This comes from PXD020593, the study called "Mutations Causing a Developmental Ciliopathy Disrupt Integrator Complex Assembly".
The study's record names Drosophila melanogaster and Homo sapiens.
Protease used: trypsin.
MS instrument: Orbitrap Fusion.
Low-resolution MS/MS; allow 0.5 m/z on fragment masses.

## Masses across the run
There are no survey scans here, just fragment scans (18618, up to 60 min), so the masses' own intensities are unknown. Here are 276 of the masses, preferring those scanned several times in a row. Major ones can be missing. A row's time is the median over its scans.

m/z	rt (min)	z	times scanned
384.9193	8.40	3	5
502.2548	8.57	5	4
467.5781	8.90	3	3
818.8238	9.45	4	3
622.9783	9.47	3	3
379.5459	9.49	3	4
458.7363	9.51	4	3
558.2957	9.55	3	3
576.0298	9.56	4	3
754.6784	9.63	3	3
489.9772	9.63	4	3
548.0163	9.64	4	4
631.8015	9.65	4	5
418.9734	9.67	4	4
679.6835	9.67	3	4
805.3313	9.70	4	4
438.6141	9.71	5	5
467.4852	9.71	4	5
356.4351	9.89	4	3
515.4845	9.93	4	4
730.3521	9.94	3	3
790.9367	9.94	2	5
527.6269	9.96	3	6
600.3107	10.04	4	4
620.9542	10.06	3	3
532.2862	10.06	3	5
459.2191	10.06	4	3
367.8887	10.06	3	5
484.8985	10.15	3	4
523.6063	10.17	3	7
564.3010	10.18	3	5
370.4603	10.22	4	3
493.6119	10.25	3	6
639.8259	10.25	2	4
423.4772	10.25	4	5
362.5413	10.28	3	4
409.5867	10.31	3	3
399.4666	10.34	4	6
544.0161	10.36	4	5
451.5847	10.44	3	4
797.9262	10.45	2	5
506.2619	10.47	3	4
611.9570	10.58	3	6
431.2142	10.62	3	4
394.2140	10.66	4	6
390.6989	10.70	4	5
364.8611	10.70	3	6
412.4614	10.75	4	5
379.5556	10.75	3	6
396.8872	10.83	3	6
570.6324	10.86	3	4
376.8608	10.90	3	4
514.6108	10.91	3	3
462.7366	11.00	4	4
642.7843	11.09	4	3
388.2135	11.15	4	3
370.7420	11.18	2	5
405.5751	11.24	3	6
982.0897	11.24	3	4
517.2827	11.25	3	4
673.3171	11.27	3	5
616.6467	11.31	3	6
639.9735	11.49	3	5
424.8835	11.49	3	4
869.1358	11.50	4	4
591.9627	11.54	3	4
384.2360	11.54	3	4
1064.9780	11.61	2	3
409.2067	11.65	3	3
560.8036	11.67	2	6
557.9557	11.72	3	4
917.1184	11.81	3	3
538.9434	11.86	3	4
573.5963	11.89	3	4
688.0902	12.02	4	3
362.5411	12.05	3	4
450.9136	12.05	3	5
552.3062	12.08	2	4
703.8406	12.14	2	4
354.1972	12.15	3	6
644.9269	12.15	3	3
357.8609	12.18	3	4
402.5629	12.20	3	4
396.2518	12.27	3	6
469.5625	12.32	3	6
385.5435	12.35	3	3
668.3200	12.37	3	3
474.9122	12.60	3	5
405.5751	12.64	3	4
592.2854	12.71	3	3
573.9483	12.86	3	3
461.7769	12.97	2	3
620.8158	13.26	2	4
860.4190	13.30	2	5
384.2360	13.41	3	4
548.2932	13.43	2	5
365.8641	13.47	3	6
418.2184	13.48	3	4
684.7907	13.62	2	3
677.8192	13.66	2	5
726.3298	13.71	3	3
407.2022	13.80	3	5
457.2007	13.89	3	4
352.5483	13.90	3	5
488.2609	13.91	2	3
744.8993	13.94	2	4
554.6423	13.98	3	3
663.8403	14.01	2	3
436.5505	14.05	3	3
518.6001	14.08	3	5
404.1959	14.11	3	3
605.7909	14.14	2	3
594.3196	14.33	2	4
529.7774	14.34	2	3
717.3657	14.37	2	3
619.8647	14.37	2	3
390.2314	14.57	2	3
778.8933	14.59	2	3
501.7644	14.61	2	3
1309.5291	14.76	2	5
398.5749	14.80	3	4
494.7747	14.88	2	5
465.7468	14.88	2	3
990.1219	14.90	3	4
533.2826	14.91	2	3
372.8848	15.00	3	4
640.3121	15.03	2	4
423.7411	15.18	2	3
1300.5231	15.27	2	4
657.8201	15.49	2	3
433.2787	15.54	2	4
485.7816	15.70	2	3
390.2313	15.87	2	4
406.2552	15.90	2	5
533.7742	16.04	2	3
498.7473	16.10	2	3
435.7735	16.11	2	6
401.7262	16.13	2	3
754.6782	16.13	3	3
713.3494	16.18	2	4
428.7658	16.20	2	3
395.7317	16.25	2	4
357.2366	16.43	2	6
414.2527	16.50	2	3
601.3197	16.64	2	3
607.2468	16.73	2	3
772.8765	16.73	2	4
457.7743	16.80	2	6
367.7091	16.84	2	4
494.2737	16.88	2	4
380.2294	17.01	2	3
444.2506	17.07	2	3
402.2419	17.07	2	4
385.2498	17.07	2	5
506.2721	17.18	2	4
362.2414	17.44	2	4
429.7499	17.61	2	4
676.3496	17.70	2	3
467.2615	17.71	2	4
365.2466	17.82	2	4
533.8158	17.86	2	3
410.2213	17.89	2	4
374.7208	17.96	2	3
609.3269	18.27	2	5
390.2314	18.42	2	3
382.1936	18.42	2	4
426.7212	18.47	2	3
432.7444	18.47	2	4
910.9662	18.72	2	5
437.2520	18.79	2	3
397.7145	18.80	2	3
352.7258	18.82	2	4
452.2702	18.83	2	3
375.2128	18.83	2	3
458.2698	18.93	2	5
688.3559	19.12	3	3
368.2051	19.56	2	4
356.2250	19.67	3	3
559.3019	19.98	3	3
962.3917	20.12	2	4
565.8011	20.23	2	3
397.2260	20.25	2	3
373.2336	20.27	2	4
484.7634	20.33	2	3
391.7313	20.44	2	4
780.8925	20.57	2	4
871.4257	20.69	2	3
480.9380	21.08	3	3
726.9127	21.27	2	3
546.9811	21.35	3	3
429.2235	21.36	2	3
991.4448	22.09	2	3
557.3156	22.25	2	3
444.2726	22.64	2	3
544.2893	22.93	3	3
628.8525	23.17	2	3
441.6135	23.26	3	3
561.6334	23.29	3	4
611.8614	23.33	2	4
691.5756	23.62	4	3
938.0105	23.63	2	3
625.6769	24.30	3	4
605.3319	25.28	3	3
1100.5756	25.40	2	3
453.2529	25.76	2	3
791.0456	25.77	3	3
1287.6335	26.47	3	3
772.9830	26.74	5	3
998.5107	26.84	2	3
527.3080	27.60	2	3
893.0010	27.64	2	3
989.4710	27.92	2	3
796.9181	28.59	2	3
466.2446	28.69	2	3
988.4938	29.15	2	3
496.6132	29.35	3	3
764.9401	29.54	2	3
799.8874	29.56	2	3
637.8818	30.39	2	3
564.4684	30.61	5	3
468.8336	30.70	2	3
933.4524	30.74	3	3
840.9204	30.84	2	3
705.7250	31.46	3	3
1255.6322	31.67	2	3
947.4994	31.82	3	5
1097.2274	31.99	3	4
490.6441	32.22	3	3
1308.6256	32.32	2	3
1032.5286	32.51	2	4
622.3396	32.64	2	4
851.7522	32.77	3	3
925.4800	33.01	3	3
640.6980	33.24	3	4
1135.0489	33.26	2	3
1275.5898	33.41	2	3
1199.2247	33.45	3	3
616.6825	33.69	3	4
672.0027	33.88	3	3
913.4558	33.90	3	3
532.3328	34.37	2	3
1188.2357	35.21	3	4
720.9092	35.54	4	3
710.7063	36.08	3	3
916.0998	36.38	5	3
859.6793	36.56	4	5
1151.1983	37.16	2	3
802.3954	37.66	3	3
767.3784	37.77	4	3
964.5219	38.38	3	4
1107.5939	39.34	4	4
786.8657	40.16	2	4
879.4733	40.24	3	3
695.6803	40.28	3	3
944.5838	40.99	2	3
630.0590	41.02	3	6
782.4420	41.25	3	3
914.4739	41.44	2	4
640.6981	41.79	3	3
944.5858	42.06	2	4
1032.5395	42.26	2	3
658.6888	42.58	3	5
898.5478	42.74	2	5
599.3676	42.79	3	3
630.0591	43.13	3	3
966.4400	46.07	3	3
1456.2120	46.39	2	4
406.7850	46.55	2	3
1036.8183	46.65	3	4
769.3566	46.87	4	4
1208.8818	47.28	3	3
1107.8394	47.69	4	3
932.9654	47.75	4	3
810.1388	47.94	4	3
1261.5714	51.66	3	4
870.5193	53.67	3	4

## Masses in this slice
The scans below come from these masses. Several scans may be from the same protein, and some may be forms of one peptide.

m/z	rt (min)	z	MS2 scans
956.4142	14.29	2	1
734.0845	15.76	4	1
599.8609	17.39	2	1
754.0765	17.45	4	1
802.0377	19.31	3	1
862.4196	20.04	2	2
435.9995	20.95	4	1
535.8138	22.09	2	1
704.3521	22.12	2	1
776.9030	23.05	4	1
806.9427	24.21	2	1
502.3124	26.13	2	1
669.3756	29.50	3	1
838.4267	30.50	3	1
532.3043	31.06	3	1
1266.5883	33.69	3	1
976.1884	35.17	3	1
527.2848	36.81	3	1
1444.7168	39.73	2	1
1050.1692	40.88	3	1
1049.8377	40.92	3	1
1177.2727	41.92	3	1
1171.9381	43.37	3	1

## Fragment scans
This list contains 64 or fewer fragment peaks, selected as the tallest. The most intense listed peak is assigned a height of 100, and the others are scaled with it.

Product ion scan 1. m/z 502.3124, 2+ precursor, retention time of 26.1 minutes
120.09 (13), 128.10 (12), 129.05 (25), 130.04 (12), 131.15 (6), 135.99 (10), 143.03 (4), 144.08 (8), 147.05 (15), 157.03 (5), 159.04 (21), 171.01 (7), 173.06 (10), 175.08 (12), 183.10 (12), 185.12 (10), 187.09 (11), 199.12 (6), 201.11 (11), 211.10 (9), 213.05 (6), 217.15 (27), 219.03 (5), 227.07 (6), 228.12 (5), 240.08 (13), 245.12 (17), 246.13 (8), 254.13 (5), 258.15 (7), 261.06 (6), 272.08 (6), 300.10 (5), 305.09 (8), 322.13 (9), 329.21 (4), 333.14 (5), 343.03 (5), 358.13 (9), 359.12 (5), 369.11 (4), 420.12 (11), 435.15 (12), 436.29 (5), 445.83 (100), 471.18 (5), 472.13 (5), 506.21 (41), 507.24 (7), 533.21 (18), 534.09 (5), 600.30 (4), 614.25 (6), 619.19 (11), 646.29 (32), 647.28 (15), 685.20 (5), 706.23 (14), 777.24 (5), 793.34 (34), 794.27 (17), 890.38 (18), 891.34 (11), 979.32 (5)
Shortlist: {"IPFLLSSVK": 0.99}
From: Membrane-associated protein Hem (Hem, P55162)
Peak assignments: Imm-F 120.09, y1-H2O 129.05, y1 147.05, a2 183.10, b2 211.10, y3 333.14, b3 358.13, y4 420.12, y8²⁺ 445.83, b4 471.18, y5 533.21, y5+i 534.09, y6 646.29, y6+i 647.28, y7 793.34, y7+i 794.27, y8 890.38, y8+i 891.34

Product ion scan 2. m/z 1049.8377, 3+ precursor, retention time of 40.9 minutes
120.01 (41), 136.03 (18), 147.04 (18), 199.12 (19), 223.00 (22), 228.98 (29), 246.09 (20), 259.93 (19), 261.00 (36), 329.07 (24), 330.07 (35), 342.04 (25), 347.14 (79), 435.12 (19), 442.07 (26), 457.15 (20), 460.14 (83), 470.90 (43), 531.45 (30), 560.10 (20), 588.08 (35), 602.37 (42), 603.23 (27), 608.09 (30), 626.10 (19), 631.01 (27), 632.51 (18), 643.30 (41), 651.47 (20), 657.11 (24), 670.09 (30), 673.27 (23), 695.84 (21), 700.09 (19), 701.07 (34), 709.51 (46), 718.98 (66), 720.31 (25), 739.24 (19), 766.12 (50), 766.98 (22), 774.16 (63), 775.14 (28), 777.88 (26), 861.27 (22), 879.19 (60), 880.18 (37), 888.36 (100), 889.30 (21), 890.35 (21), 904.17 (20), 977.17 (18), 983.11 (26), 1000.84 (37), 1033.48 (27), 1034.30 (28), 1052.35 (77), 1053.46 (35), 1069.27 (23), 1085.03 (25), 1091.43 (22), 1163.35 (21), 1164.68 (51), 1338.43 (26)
Shortlist: {"MQSLQMC[Carbamidomethyl]PEDESIIFSSLYNTAAALTVK": 0.99}
From: Membrane-associated protein Hem (Hem, P55162)
Peak assignments: Imm-F 120.01, Imm-Y 136.03, y1 147.04, y2-NH3 228.98, y2 246.09, b2 259.93, y3-H2O or b3-H2O 329.07, b3-NH3 or y3-NH3 330.07, y3 347.14, b4-H2O or y4-H2O 442.07, y4 or b4 460.14, y5 531.45, a5 560.10, b5 588.08, y6 602.37, y13²⁺ 670.09, y7 673.27, b6 or b12²⁺ 718.98, y8 774.16, y8+i 775.14, b7-H2O 861.27, b7 879.19, b7+i 880.18, y9 888.36, y9+i 889.30, y10-H2O 1033.48, y11 1164.68, y13 1338.43

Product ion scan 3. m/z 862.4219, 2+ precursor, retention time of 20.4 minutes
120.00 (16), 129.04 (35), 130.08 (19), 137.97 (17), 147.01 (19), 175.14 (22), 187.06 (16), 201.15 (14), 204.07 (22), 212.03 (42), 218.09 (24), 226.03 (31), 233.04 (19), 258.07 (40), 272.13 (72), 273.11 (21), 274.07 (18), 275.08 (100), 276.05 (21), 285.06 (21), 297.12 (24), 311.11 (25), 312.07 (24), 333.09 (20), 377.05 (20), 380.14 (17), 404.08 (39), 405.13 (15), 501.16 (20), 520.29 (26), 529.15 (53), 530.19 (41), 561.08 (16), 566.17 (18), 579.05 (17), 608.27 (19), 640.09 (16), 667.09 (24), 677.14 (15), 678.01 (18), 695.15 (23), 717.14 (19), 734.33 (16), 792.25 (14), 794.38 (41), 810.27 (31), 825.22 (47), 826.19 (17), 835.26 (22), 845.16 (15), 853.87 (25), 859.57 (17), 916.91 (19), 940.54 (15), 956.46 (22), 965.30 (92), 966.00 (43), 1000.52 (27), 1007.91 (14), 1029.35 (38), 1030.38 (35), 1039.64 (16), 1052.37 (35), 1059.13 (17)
Shortlist: {"HHFSWPFQQPVDAK": 0.99}
From: Homeotic protein female sterile (fs(1)h, P13709)
Peak assignments: Imm-F 120.00, y1-H2O 129.04, y1 147.01, y2 218.09, b2 275.08, y3 333.09, b3-H2O 404.08, y5 529.15, y10²⁺ 608.27, a5 667.09, b5-H2O 677.14, b5 695.15, b6 792.25, y13²⁺ 794.38, y9 1029.35

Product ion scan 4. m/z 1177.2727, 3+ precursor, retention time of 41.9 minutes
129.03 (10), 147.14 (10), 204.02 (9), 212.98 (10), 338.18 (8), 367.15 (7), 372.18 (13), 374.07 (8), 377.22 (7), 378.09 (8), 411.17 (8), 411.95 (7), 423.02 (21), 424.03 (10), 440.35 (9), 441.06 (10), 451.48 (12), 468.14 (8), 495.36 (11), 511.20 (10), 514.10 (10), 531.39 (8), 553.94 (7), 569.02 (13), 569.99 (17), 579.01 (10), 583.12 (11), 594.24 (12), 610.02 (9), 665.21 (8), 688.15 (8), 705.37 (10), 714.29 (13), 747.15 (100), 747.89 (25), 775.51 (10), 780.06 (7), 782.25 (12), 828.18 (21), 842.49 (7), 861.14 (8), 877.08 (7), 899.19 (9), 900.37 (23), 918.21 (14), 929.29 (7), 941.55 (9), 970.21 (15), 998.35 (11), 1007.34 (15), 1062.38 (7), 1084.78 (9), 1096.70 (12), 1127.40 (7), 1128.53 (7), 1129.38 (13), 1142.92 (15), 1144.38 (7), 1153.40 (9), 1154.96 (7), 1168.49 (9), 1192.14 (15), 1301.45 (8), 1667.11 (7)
Shortlist: {"[Gln->pyro-Glu]-QDLTFQGSGYNM[Oxidation]SPLGVSGVPGLGGLVAGGVAGVAVAK": 0.60, "something else": 0.40}
From: Homeotic protein female sterile (fs(1)h, P13709), if the peptide is right
Peak assignments: y1-H2O 129.03, y1 147.14, b4-H2O 423.02, b4 441.06, b5-H2O 569.99, a6 688.15, y8 714.29, y18²⁺ 747.15, y10 828.18, y11 or b9-H2O 899.19, y22²⁺ 918.21, b19²⁺ 970.21, y12 998.35, b10-H2O 1062.38, b22²⁺ 1096.70, b23²⁺ 1153.40, y14 or y27²⁺ 1168.49

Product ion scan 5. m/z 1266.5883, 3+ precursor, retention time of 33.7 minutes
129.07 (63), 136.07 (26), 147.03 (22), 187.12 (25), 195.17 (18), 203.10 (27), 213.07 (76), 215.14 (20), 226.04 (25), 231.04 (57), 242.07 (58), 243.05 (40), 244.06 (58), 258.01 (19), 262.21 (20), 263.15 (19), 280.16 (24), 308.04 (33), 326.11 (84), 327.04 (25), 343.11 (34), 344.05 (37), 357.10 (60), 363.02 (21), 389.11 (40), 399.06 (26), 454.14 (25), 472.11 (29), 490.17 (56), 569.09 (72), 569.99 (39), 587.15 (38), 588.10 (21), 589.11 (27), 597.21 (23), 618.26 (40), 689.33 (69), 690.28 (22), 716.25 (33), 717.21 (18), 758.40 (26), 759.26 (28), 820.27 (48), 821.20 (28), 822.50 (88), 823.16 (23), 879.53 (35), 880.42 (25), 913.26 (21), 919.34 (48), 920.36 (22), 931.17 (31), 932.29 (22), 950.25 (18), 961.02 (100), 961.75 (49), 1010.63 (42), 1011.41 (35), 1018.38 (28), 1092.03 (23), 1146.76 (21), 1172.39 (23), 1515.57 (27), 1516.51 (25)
Shortlist: {"ETIQDFNTMFNNC[Carbamidomethyl]YVYNKPGEDVVVMAQTLEK": 0.99}
From: Homeotic protein female sterile (fs(1)h, P13709)
Peak assignments: y1-H2O 129.07, Imm-Y 136.07, y1 147.03, y3²⁺ 195.17, b2 231.04, y2-H2O 258.01, b3 344.05, y3 389.11, b4-H2O 454.14, b4 472.11, y4 490.17, b5 587.15, y5 618.26, y6 689.33, y6+i 690.28, b6-H2O 716.25, y14²⁺ 758.40, y7 820.27, y7+i 821.20, y15²⁺ 822.50, y16²⁺ 879.53, y8 919.34, y8+i 920.36, y17²⁺ 961.02, y18²⁺ 1010.63, y9 1018.38, y19²⁺ 1092.03, y20²⁺ 1172.39, y14 1515.57, y14+i 1516.51

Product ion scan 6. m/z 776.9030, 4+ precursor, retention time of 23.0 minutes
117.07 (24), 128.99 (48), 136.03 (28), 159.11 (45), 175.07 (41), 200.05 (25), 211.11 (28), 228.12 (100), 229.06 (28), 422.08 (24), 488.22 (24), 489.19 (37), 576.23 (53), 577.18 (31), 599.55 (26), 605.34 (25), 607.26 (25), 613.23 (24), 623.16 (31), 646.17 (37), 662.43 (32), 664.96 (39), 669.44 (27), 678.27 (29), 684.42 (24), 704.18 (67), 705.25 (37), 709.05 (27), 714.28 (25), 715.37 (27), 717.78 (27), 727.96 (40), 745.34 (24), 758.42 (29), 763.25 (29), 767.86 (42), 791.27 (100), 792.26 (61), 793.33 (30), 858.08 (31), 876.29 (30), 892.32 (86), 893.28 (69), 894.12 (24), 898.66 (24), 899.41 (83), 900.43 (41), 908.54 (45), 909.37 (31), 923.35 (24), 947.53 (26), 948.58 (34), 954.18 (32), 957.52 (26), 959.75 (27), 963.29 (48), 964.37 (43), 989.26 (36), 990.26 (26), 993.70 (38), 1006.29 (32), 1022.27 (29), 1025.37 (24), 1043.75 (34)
Shortlist: {"VQPGGPINAALPPHSFAGGTATVATSQSSGGIR as its M+1 isotope": 0.85, "something else": 0.15}
From: Homeotic protein female sterile (fs(1)h, P13709)
Peak assignments: y1 175.07, a2 200.05, b2 228.12, b5-NH3 422.08, y5 489.19, y6 576.23, y7 704.18, y7+i 705.25, b8-H2O 745.34, b8 763.25, y8 791.27, y8+i 792.26, y9 892.32, y31³⁺ 959.75, y10 963.29, y22²⁺ 1043.75

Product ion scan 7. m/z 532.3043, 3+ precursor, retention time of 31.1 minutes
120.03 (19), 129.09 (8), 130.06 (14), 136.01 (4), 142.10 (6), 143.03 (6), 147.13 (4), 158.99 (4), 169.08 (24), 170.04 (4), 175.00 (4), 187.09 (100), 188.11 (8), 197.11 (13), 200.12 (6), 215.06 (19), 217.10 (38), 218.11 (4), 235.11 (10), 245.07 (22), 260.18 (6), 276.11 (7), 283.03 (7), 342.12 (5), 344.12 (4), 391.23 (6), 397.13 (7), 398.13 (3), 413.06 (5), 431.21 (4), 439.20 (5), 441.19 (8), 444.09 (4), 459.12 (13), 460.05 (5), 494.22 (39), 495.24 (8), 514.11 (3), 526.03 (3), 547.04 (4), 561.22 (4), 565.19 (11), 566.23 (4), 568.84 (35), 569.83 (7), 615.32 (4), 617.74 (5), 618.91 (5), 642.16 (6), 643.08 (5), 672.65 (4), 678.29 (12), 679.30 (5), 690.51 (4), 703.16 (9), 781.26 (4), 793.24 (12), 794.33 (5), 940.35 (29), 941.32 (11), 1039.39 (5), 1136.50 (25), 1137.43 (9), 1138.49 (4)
Shortlist: {"TIPFPVFDIAPHLK": 0.99}
From: Leucine-rich repeat, isoform F (LRR, A0A0B4KEE7)
Peak assignments: Imm-F 120.03, y1 147.13, a2 187.09, b2 215.06, y2 260.18, y5²⁺ 283.03, b4-H2O 441.19, b4 or b8²⁺ 459.12, y4 494.22, y4+i 495.24, y5 565.19, y5+i 566.23, y10²⁺ 568.84, y11²⁺ 642.16, y6 678.29, y6+i 679.30, y7 793.24, y7+i 794.33, y8 940.35, y8+i 941.32, y9 1039.39, y10 1136.50, y10+i 1137.43

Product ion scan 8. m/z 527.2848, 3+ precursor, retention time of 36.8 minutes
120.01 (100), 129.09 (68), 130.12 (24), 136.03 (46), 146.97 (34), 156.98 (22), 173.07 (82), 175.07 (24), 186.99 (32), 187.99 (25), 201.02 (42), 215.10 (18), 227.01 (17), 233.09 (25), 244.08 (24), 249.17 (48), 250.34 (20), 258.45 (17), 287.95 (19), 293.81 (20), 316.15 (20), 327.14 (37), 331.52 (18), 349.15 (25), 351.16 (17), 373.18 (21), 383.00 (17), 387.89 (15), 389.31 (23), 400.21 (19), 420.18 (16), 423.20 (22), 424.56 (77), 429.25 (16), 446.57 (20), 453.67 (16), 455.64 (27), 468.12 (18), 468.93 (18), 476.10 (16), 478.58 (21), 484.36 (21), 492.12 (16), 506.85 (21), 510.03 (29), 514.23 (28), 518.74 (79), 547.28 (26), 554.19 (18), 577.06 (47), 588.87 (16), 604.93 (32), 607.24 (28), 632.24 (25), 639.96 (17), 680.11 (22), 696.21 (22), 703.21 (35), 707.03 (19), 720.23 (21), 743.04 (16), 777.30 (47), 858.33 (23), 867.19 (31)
Shortlist: {"SLSVVNIFLEEMAK": 0.99}
From: Membrane-associated protein Hem (Hem, P55162)
Peak assignments: Imm-F 120.01, y1-H2O 129.09, y1 146.97, a2 173.07, b2 201.02, b3 287.95, y3 349.15, b5-H2O 468.12, y5 607.24, y6 720.23, y7 867.19

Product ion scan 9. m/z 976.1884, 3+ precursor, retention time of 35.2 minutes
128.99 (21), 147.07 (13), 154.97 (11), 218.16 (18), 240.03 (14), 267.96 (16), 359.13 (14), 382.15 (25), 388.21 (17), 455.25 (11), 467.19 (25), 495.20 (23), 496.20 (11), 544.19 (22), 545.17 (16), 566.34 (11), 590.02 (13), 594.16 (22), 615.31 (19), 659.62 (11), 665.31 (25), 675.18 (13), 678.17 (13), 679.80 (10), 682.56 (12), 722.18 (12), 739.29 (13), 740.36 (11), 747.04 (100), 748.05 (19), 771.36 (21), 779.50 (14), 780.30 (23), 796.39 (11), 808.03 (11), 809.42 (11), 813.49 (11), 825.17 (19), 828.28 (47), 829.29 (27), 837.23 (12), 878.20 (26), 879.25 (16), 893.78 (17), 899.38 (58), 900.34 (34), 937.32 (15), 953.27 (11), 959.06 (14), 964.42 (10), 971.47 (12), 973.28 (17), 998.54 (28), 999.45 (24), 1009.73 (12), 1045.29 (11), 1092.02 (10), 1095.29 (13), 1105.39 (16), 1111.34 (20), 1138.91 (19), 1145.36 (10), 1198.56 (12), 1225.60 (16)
Shortlist: {"QGSGYNMSPLGVSGVPGLGGLVAGGVAGVAVAK": 0.99}
From: Homeotic protein female sterile (fs(1)h, P13709)
Peak assignments: y1-H2O 128.99, y1 147.07, y2 218.16, y4 388.21, y6 544.19, b6-NH3 590.02, y7 615.31, y18²⁺ 747.04, y9 771.36, y19²⁺ 796.39, b8 or y20²⁺ 825.17, y10 828.28, y10+i 829.29, y11 899.38, y11+i 900.34, y12 998.54, y26²⁺ 1095.29, y15 1225.60

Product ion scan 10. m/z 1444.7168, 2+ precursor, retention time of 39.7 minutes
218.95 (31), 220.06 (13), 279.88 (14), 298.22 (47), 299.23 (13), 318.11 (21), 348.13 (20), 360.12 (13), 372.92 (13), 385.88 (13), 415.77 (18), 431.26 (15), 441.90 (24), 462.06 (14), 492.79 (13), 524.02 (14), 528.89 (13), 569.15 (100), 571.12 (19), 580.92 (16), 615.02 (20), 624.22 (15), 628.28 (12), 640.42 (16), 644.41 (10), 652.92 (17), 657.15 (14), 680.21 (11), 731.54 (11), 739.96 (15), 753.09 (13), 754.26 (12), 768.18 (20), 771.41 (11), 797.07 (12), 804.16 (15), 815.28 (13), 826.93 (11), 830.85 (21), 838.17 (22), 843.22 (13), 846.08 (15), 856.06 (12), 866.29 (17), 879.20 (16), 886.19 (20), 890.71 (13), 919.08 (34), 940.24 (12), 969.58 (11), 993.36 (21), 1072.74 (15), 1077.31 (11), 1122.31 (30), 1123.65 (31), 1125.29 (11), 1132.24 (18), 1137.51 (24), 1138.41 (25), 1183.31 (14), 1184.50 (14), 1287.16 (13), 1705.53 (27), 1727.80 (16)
Shortlist: {"AFVPISPEGWVPFNPQEFSDLNELR": 0.90}
From: Membrane-associated protein Hem (Hem, P55162)
Peak assignments: b2 218.95, b3 318.11, b6 615.02, y5 644.41, y7 846.08, y8 993.36, y9 1122.31, y19²⁺ 1137.51, b11 1183.31, y14 1705.53

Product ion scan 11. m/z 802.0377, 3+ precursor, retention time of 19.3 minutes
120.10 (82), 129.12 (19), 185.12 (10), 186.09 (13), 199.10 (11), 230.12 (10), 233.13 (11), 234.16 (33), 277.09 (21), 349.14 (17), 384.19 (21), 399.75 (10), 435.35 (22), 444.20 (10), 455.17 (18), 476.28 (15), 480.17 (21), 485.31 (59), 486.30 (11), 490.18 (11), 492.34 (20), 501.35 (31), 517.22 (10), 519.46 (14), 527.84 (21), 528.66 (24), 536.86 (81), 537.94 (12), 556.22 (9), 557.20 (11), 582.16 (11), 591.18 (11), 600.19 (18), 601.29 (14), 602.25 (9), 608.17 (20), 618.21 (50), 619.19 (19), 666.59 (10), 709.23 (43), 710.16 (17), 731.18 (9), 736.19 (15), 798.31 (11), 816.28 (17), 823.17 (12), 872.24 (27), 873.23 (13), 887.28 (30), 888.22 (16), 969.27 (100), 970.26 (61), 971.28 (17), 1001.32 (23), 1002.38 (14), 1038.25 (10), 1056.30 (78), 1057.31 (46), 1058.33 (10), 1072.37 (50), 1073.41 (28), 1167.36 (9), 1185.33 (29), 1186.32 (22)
Shortlist: {"KADTTTPTANAFESPYTQMDSK": 0.99}
From: Homeotic protein female sterile (fs(1)h, P13709)
Peak assignments: Imm-F 120.10, y2 234.16, b9²⁺ 444.20, y4 480.17, y8²⁺ 485.31, b10²⁺ 501.35, b5 517.22, b11²⁺ 536.86, b6-H2O 600.19, y5 608.17, b6 618.21, b6+i 619.19, y11²⁺ 666.59, y6 709.23, y6+i 710.16, b8-H2O 798.31, b8 816.28, y7 872.24, y7+i 873.23, b9 887.28, b9+i 888.22, y8 969.27, y8+i 970.26, b10 1001.32, b10+i 1002.38, y9 1056.30, y9+i 1057.31, b11 1072.37, b11+i 1073.41, y10-H2O 1167.36, y10 1185.33, y10+i 1186.32

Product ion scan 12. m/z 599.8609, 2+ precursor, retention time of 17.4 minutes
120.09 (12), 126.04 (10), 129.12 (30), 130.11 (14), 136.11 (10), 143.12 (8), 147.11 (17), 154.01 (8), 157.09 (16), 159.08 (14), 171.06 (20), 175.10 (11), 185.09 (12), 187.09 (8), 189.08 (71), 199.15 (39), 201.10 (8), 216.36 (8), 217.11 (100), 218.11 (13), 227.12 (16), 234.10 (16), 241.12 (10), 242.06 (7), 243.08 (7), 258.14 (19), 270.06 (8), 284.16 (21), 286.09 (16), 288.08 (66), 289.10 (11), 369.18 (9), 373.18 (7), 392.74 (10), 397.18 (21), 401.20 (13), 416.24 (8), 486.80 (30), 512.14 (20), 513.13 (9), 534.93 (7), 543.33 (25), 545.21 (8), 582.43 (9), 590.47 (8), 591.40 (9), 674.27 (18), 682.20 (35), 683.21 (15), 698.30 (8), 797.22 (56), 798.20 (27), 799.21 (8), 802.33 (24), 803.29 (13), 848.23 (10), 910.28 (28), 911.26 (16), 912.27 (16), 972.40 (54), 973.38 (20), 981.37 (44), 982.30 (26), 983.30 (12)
Shortlist: {"LLGLQEEIRK": 0.99}
From: Homeotic protein female sterile (fs(1)h, P13709)
Peak assignments: y1 147.11, a2 199.15, b2 227.12, b3 284.16, y2-NH3 286.09, a4 369.18, b4 397.18, y3 416.24, y8²⁺ 486.80, y9²⁺ 543.33, y4 545.21, y5 674.27, y6 802.33, y6+i 803.29, y8 972.40, y8+i 973.38

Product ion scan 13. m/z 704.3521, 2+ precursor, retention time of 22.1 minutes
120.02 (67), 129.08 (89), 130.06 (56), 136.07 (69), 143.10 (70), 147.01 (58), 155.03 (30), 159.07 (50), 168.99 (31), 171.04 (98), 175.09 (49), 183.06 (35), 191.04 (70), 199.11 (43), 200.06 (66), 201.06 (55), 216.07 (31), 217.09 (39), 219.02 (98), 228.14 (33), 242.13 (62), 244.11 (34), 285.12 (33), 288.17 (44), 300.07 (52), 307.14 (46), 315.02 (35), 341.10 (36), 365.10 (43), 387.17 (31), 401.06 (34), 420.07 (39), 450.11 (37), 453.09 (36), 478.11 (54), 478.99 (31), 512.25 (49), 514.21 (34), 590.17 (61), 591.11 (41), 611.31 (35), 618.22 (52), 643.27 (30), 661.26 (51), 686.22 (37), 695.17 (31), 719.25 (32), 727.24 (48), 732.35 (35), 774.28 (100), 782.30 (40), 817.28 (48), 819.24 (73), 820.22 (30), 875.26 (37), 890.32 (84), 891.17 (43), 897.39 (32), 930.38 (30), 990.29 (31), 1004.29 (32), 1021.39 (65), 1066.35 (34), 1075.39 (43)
Shortlist: {"VASEMASAAGLLC[Carbamidomethyl]K": 0.99}
From: Membrane-associated protein Hem (Hem, P55162)
Peak assignments: y1 147.01, b2 171.04, y2 307.14, b4 387.17, y3 420.07, y5 590.17, y6-H2O 643.27, y6 661.26, p-H2O²⁺ 695.17, y7 732.35, y8 819.24, y8+i 820.22, b10 875.26, y9 890.32, y9+i 891.17, y10 1021.39

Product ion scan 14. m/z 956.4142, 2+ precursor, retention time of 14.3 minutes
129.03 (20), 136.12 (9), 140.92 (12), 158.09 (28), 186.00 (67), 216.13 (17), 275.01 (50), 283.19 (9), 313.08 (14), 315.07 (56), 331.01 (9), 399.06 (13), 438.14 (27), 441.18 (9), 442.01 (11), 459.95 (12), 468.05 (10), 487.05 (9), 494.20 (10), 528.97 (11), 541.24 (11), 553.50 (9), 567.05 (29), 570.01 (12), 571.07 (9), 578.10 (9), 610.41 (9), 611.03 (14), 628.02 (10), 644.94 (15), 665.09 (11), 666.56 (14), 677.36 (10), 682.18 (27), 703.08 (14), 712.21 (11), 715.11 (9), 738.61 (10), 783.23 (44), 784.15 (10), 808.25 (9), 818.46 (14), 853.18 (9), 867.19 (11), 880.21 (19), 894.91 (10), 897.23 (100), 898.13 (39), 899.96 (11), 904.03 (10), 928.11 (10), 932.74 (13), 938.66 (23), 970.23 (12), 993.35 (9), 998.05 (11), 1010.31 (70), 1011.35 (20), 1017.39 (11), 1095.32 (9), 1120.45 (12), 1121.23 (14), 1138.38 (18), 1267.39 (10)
Shortlist: {"NAETNDEQINTDEYGAK": 0.99}
From: General transcription and DNA repair factor IIH helicase/translocase subunit XPB (hay, Q02870)
Peak assignments: b2 186.00, y3 275.01, b3 315.07, b4-NH3 399.06, y4 438.14, y5 567.05, b6-NH3 628.02, y6-NH3 665.09, y6 682.18, y7 783.23, y7+i 784.15, y8-NH3 880.21, y8 897.23, y8+i 898.13, y9-NH3 993.35, y9 1010.31, y9+i 1011.35, y10 1138.38, y11 1267.39

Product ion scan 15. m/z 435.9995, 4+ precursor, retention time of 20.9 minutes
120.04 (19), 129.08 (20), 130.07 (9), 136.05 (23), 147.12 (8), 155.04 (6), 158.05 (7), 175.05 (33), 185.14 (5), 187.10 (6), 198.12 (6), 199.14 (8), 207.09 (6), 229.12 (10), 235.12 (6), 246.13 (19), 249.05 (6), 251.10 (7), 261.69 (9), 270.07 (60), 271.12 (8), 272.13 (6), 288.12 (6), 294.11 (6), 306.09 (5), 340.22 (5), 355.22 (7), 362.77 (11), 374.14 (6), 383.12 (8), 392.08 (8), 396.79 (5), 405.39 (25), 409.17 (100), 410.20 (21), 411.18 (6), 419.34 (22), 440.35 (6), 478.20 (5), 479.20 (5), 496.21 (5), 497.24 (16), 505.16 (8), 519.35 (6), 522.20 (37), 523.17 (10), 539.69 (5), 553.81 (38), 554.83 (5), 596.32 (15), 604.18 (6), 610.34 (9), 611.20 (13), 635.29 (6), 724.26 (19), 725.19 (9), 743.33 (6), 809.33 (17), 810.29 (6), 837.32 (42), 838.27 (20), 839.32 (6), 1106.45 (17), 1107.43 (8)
Shortlist: {"KNRPDLIPGDLIYAR": 0.99}
From: Exosome complex component RRP40 (Rrp40, Q8IPX7)
Peak assignments: Imm-Y 136.05, y1-NH3 158.05, y1 175.05, y2-NH3 229.12, y2 246.13, y4²⁺ 261.69, b6²⁺ 362.77, y3-NH3 392.08, y3 409.17, y3+i 410.20, b7²⁺ 419.34, b4-H2O 478.20, b4-NH3 479.20, y4-NH3 505.16, y4 522.20, y4+i 523.17, b10²⁺ 553.81, b11²⁺ 610.34, b5 611.20, y5 635.29, b6 724.26, b6+i 725.19, b7 837.32, b7+i 838.27, b10 1106.45, b10+i 1107.43

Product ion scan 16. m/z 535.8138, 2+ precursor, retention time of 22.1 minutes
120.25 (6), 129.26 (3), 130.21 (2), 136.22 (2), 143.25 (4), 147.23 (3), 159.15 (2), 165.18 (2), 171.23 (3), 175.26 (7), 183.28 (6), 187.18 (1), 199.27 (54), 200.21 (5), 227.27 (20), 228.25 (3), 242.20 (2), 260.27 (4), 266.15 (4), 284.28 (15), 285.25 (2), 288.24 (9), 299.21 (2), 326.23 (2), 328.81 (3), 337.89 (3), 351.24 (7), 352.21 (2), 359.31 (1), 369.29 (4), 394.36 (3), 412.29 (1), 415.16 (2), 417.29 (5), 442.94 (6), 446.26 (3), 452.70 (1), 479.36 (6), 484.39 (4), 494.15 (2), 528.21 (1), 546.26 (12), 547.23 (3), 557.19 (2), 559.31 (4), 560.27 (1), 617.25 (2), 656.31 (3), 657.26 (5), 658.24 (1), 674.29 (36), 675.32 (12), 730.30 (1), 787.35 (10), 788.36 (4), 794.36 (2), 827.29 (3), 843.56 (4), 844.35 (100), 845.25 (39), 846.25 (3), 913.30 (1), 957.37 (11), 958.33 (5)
Relative to scan 12, the neutral mass is about 128.09 Da lighter. Recurring here: scan 12's b2 and b3. Moved by the same mass: scan 12's y3 to 288.24 (y2 here), y4 to 417.29 (y3 here), y5 to 546.26 (y4 here), y6 to 674.29 (y5 here), y8 to 844.35 (y7 here).
Shortlist: {"LLGLQEEIR": 0.99}
From: Homeotic protein female sterile (fs(1)h, P13709)
Peak assignments: y1 175.26, a2 199.27, b2 227.27, b3-H2O 266.15, b3 284.28, y2 288.24, y5²⁺ 337.89, a4 369.29, y6²⁺ 394.36, y3 417.29, y8²⁺ 479.36, y4 546.26, y4+i 547.23, y5-H2O 656.31, y5-NH3 657.26, y5-NH3+i 658.24, y5 674.29, y5+i 675.32, y6 787.35, y6+i 788.36, y7 844.35, y7+i 845.25, y8 957.37, y8+i 958.33

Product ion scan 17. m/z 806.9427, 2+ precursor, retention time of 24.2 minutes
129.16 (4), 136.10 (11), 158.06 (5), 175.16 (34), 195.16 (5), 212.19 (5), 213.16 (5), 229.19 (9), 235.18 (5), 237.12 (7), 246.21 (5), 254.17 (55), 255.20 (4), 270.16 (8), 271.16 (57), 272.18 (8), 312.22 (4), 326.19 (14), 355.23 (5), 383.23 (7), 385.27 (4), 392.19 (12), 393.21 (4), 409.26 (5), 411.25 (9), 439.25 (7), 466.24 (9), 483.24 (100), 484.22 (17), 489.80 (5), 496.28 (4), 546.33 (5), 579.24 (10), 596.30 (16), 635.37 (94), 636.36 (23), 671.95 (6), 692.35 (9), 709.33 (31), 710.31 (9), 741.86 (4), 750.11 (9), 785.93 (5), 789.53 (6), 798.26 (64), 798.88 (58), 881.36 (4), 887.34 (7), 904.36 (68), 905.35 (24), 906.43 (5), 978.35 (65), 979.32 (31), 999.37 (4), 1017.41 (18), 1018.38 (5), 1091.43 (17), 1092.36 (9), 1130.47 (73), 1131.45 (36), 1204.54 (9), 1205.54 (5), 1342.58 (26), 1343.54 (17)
Relative to scan 15, this peptide measures about 128.10 Da lighter. Recurring here: that scan's y1, y2, y3 and y5. Shifted by that mass: that scan's b5 to 483.24 (b4 here), b6 to 596.30 (b5 here), b7 to 709.33 (b6 here), b10 to 978.35 (b9 here).
Shortlist: {"NRPDLIPGDLIYAR": 0.99}
From: Exosome complex component RRP40 (Rrp40, Q8IPX7)
Peak assignments: Imm-Y 136.10, y1-NH3 158.06, y1 175.16, y2 246.21, b2-NH3 254.17, b2 271.16, y3-NH3 392.19, y3-NH3+i 393.21, y3 409.26, b4-NH3 466.24, b4 483.24, b4+i 484.22, b5-NH3 579.24, b5 596.30, y5 635.37, y5+i 636.36, y12²⁺ 671.95, b6-NH3 692.35, b6 709.33, b6+i 710.31, y13²⁺ or y6 750.11, p-H2O²⁺ 798.26, p-NH3²⁺ 798.88, y8-NH3 887.34, y8 904.36, y8+i 905.35, b9 978.35, b9+i 979.32, y9-H2O 999.37, y9 1017.41, y9+i 1018.38, b10 1091.43, b10+i 1092.36, y10 1130.47, y10+i 1131.45, b11 1204.54, b11+i 1205.54, y12 1342.58, y12+i 1343.54

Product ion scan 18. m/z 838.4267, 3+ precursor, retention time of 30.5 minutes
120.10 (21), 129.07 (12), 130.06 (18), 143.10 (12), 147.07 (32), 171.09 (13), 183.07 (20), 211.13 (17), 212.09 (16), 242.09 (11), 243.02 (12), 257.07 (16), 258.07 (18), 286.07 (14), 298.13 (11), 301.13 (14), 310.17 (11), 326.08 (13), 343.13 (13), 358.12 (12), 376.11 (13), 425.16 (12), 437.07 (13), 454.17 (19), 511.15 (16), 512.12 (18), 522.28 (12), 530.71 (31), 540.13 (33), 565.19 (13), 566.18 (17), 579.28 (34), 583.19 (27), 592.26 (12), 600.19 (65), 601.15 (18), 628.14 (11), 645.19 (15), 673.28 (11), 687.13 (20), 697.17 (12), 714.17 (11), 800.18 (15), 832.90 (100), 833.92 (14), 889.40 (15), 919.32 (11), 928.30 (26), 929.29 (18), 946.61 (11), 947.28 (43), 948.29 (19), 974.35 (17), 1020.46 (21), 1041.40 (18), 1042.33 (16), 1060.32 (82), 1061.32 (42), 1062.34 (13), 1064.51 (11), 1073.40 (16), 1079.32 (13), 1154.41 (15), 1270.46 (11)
Shortlist: {"VADTSFDLPEANVLIQISSHGGSR": 0.99}
From: General transcription and DNA repair factor IIH helicase/translocase subunit XPB (hay, Q02870)
Peak assignments: Imm-F 120.10, b2 171.09, y5²⁺ 257.07, a3 258.07, b3 286.07, y3-H2O or y6²⁺ 301.13, y4-H2O 358.12, y4 376.11, y6-NH3 583.19, y6 600.19, y6+i 601.15, y7 687.13, y8 800.18, y16²⁺ 832.90, y17²⁺ 889.40, y9 928.30, y9+i 929.29, y18²⁺ 947.28, y19²⁺ 1020.46, y10 1041.40, b20-H2O²⁺ 1060.32, y11 1154.41

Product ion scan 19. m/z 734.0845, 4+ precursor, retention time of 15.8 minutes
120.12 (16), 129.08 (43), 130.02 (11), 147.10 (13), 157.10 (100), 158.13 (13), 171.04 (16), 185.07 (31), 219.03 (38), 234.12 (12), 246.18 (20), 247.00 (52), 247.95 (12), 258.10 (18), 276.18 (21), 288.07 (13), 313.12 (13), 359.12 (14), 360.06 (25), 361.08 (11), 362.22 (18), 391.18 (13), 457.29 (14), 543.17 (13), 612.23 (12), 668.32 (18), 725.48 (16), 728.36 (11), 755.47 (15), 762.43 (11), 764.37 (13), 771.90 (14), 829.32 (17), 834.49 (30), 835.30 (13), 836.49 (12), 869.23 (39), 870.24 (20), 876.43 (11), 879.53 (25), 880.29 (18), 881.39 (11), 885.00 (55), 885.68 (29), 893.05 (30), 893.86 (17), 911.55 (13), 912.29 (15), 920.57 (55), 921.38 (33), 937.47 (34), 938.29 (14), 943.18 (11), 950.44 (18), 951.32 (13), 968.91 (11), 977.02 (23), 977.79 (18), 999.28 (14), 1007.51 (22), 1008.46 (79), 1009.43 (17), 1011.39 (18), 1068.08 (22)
Shortlist: {"KKPSQVMNFDSEEEDTAKPMSYDEK": 0.99}
From: Homeotic protein female sterile (fs(1)h, P13709)
Peak assignments: Imm-F 120.12, b2²⁺ or y1-H2O 129.08, y1 147.10, y2 276.18, y3 391.18, b8²⁺ 457.29, b6 668.32, y13²⁺ 771.90, y7 869.23, y7+i 870.24, y16²⁺ 937.47, b17²⁺ 968.91, y18²⁺ 1068.08

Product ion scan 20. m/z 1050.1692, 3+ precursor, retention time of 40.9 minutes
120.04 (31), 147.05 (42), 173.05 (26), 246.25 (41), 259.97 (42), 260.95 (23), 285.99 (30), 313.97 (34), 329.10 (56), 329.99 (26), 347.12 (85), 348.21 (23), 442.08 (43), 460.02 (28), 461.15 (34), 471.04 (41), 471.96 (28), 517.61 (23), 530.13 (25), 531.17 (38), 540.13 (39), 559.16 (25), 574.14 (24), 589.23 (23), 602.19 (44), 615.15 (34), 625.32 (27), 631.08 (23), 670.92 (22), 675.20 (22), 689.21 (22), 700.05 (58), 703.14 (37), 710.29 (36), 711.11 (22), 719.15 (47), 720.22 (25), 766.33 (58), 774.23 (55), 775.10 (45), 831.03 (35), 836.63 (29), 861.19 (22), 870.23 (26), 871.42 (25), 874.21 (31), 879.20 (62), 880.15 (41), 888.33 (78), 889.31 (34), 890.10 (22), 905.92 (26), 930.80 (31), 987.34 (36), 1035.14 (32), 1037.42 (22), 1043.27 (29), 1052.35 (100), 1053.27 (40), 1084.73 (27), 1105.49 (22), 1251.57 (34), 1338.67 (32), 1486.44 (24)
Relative to scan 2, the neutral mass is about 0.99 Da heavier. Recurring here: that scan's y1, y2, y3, y5, y6, y8, y9 and y13.
Shortlist: {"MQ[Deamidated]SLQMC[Carbamidomethyl]PEDESIIFSSLYNTAAALTVK": 0.80, "something else": 0.20}
From: Membrane-associated protein Hem (Hem, P55162), if the peptide is right
Peak assignments: Imm-F 120.04, y1 147.05, y2 246.25, y3 347.12, y4 460.02, b4 461.15, y5 531.17, b5 589.23, y6 602.19, y8 774.23, y9-H2O 870.23, y9 888.33, y9+i 889.31, b15²⁺ 905.92, y12 1251.57, y13 1338.67

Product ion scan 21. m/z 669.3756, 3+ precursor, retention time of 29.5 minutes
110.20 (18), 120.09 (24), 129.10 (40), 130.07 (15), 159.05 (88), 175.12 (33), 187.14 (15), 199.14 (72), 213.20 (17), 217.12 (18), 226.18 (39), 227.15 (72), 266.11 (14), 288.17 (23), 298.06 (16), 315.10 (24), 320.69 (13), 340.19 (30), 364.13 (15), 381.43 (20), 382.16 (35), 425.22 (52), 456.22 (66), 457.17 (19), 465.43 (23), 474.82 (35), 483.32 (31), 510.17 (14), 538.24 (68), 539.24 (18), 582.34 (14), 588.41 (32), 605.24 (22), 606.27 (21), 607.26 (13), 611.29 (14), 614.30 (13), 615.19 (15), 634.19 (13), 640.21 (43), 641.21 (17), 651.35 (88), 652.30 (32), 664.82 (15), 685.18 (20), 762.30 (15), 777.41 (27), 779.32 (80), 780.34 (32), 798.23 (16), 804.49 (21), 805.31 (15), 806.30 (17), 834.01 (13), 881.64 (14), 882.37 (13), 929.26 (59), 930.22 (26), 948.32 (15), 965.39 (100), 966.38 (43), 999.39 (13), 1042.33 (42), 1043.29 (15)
Shortlist: {"LLIIPKPIESMMPSPPDK": 0.90}
From: Homeotic protein female sterile (fs(1)h, P13709)
Peak assignments: y1-H2O 129.10, a2 199.14, b2 227.15, y6²⁺ 320.69, b3 340.19, y4 456.22, y4+i 457.17, y6 640.21, y6+i 641.21, y12²⁺ 664.82, y14²⁺ 777.41, y15²⁺ 834.01

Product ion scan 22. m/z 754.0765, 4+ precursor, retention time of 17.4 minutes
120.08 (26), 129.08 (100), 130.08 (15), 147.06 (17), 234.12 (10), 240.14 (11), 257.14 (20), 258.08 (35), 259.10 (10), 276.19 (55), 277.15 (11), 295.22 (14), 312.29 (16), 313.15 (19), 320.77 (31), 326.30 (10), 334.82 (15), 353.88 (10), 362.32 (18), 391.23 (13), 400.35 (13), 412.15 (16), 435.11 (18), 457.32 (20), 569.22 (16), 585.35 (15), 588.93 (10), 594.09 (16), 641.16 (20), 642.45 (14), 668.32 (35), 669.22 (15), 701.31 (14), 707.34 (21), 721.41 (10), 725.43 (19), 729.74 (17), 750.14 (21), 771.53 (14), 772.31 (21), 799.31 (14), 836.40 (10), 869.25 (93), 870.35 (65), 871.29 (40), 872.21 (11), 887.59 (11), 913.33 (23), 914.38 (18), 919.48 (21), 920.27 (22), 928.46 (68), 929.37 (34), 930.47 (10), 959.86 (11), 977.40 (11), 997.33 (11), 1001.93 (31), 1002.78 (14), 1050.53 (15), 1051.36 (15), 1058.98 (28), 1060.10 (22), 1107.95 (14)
Compared with scan 19, the neutral mass is about 79.97 Da heavier. The peaks in common include that scan's b6, b8²⁺, y1, y2, y3 and y7. Shifted by that mass, divided by the ion's charge: that scan's y16²⁺ to 977.40, y18²⁺ to 1107.95.
Shortlist: {"KKPSQVMNFDS[Phospho]EEEDTAKPMSYDEK": 0.95}
From: Homeotic protein female sterile (fs(1)h, P13709)
Peak assignments: Imm-F 120.08, b2²⁺ or y1-H2O 129.08, y1 147.06, b2-NH3 240.14, b2 257.14, y2 276.19, b6²⁺ 334.82, y3 391.23, b7²⁺ 400.35, y7²⁺ 435.11, b8²⁺ 457.32, b5 569.22, y10²⁺ 585.35, y5 641.16, b6 668.32, b6+i 669.22, y12²⁺ 707.34, p-H3PO4⁴⁺ 729.74, y6 772.31, b7 799.31, y14²⁺ 836.40, y7 869.25, y7+i 870.35, b8 913.33, y16-H3PO4²⁺ 928.46, b17-H3PO4²⁺ 959.86, y16²⁺ 977.40, y8 997.33, y17-H3PO4²⁺ 1001.93, y9-NH3 or y17²⁺ 1051.36, y18-H3PO4²⁺ 1058.98, y18²⁺ 1107.95

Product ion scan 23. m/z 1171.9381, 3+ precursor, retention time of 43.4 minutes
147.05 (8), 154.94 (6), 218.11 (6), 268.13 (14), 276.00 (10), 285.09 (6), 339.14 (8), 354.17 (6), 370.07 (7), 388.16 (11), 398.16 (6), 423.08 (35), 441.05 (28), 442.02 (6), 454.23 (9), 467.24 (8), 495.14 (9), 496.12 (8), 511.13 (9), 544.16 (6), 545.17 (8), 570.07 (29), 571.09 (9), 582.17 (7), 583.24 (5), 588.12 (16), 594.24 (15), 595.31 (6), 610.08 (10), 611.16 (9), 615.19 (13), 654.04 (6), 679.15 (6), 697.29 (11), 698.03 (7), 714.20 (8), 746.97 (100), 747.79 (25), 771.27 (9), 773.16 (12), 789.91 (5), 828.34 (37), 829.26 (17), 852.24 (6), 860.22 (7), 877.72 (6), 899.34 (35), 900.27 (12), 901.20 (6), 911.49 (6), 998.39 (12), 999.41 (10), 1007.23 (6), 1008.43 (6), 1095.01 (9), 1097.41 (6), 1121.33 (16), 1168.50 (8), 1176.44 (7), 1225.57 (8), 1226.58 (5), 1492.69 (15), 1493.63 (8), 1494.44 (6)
Against scan 9, this peptide measures about 587.25 Da heavier. Recurring here: scan 9's y7, y9, y10, y11, y12, y15, y18²⁺ and y26²⁺.
Shortlist: {"[Gln->pyro-Glu]-QDLTFQGSGYNMSPLGVSGVPGLGGLVAGGVAGVAVAK": 0.99}
From: Homeotic protein female sterile (fs(1)h, P13709)
Peak assignments: y1 147.05, y2 218.11, y4-H2O 370.07, y4 388.16, b4-H2O 423.08, b4 441.05, b4+i 442.02, y6 544.16, b5-H2O 570.07, b5 588.12, y7 615.19, y8-NH3 697.29, y8 714.20, y18²⁺ 746.97, y9 771.27, b7 773.16, y10 828.34, y10+i 829.26, b8 860.22, y11 899.34, y11+i 900.27, y12 998.39, y26²⁺ 1095.01, y14 1168.50, y15 1225.57, y15+i 1226.58, y18 1492.69, y18+i 1493.63

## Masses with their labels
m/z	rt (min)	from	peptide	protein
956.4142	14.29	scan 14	NAETNDEQINTDEYGAK	hay
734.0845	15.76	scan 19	KKPSQVMNFDSEEEDTAKPMSYDEK	fs(1)h
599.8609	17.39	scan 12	LLGLQEEIRK	fs(1)h
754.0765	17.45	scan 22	KKPSQVMNFDS[Phospho]EEEDTAKPMSYDEK	fs(1)h
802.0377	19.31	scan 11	KADTTTPTANAFESPYTQMDSK	fs(1)h
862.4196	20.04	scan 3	HHFSWPFQQPVDAK	fs(1)h
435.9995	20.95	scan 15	KNRPDLIPGDLIYAR	Rrp40
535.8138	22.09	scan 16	LLGLQEEIR	fs(1)h
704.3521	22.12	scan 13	VASEMASAAGLLC[Carbamidomethyl]K	Hem
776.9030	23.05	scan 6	VQPGGPINAALPPHSFAGGTATVATSQSSGGIR as its M+1 isotope	fs(1)h
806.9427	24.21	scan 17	NRPDLIPGDLIYAR	Rrp40
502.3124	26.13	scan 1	IPFLLSSVK	Hem
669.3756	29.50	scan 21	LLIIPKPIESMMPSPPDK	fs(1)h
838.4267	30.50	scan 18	VADTSFDLPEANVLIQISSHGGSR	hay
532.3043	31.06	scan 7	TIPFPVFDIAPHLK	LRR
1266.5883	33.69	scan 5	ETIQDFNTMFNNC[Carbamidomethyl]YVYNKPGEDVVVMAQTLEK	fs(1)h
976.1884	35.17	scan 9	QGSGYNMSPLGVSGVPGLGGLVAGGVAGVAVAK	fs(1)h
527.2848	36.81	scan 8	SLSVVNIFLEEMAK	Hem
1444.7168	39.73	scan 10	AFVPISPEGWVPFNPQEFSDLNELR	Hem
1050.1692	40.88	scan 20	MQ[Deamidated]SLQMC[Carbamidomethyl]PEDESIIFSSLYNTAAALTVK (uncertain)	Hem, if the peptide is right
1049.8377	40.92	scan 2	MQSLQMC[Carbamidomethyl]PEDESIIFSSLYNTAAALTVK	Hem
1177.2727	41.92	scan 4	[Gln->pyro-Glu]-QDLTFQGSGYNM[Oxidation]SPLGVSGVPGLGGLVAGGVAGVAVAK (uncertain)	fs(1)h, if the peptide is right
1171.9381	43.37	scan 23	[Gln->pyro-Glu]-QDLTFQGSGYNMSPLGVSGVPGLGGLVAGGVAGVAVAK	fs(1)h

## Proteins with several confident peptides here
- Scans 1, 2, 8, 10 and 13: 5 peptides of Membrane-associated protein Hem (Hem, P55162). These scans cover residues 446-473, 595-608, 813-837, 932-940 and 954-967 of its 1126 residues. Scan 20 may belong here too.
- Scans 3, 5, 6, 9, 11, 12, 16, 19, 21, 22 and 23: 10 peptides of Homeotic protein female sterile (fs(1)h, P13709). These scans cover residues 53-66, 100-131, 401-422, 435-472, 664-673, 933-957, 1237-1269 and 1573-1590 of its 2038 residues. Scan 4 may belong here too.
- Scans 14 and 18: 2 peptides of General transcription and DNA repair factor IIH helicase/translocase subunit XPB (hay, Q02870). These scans cover residues 53-69 and 626-649 of its 798 residues.
- Scans 15 and 17: 2 peptides of Exosome complex component RRP40 (Rrp40, Q8IPX7). These scans cover residues 107-121 of its 232 residues.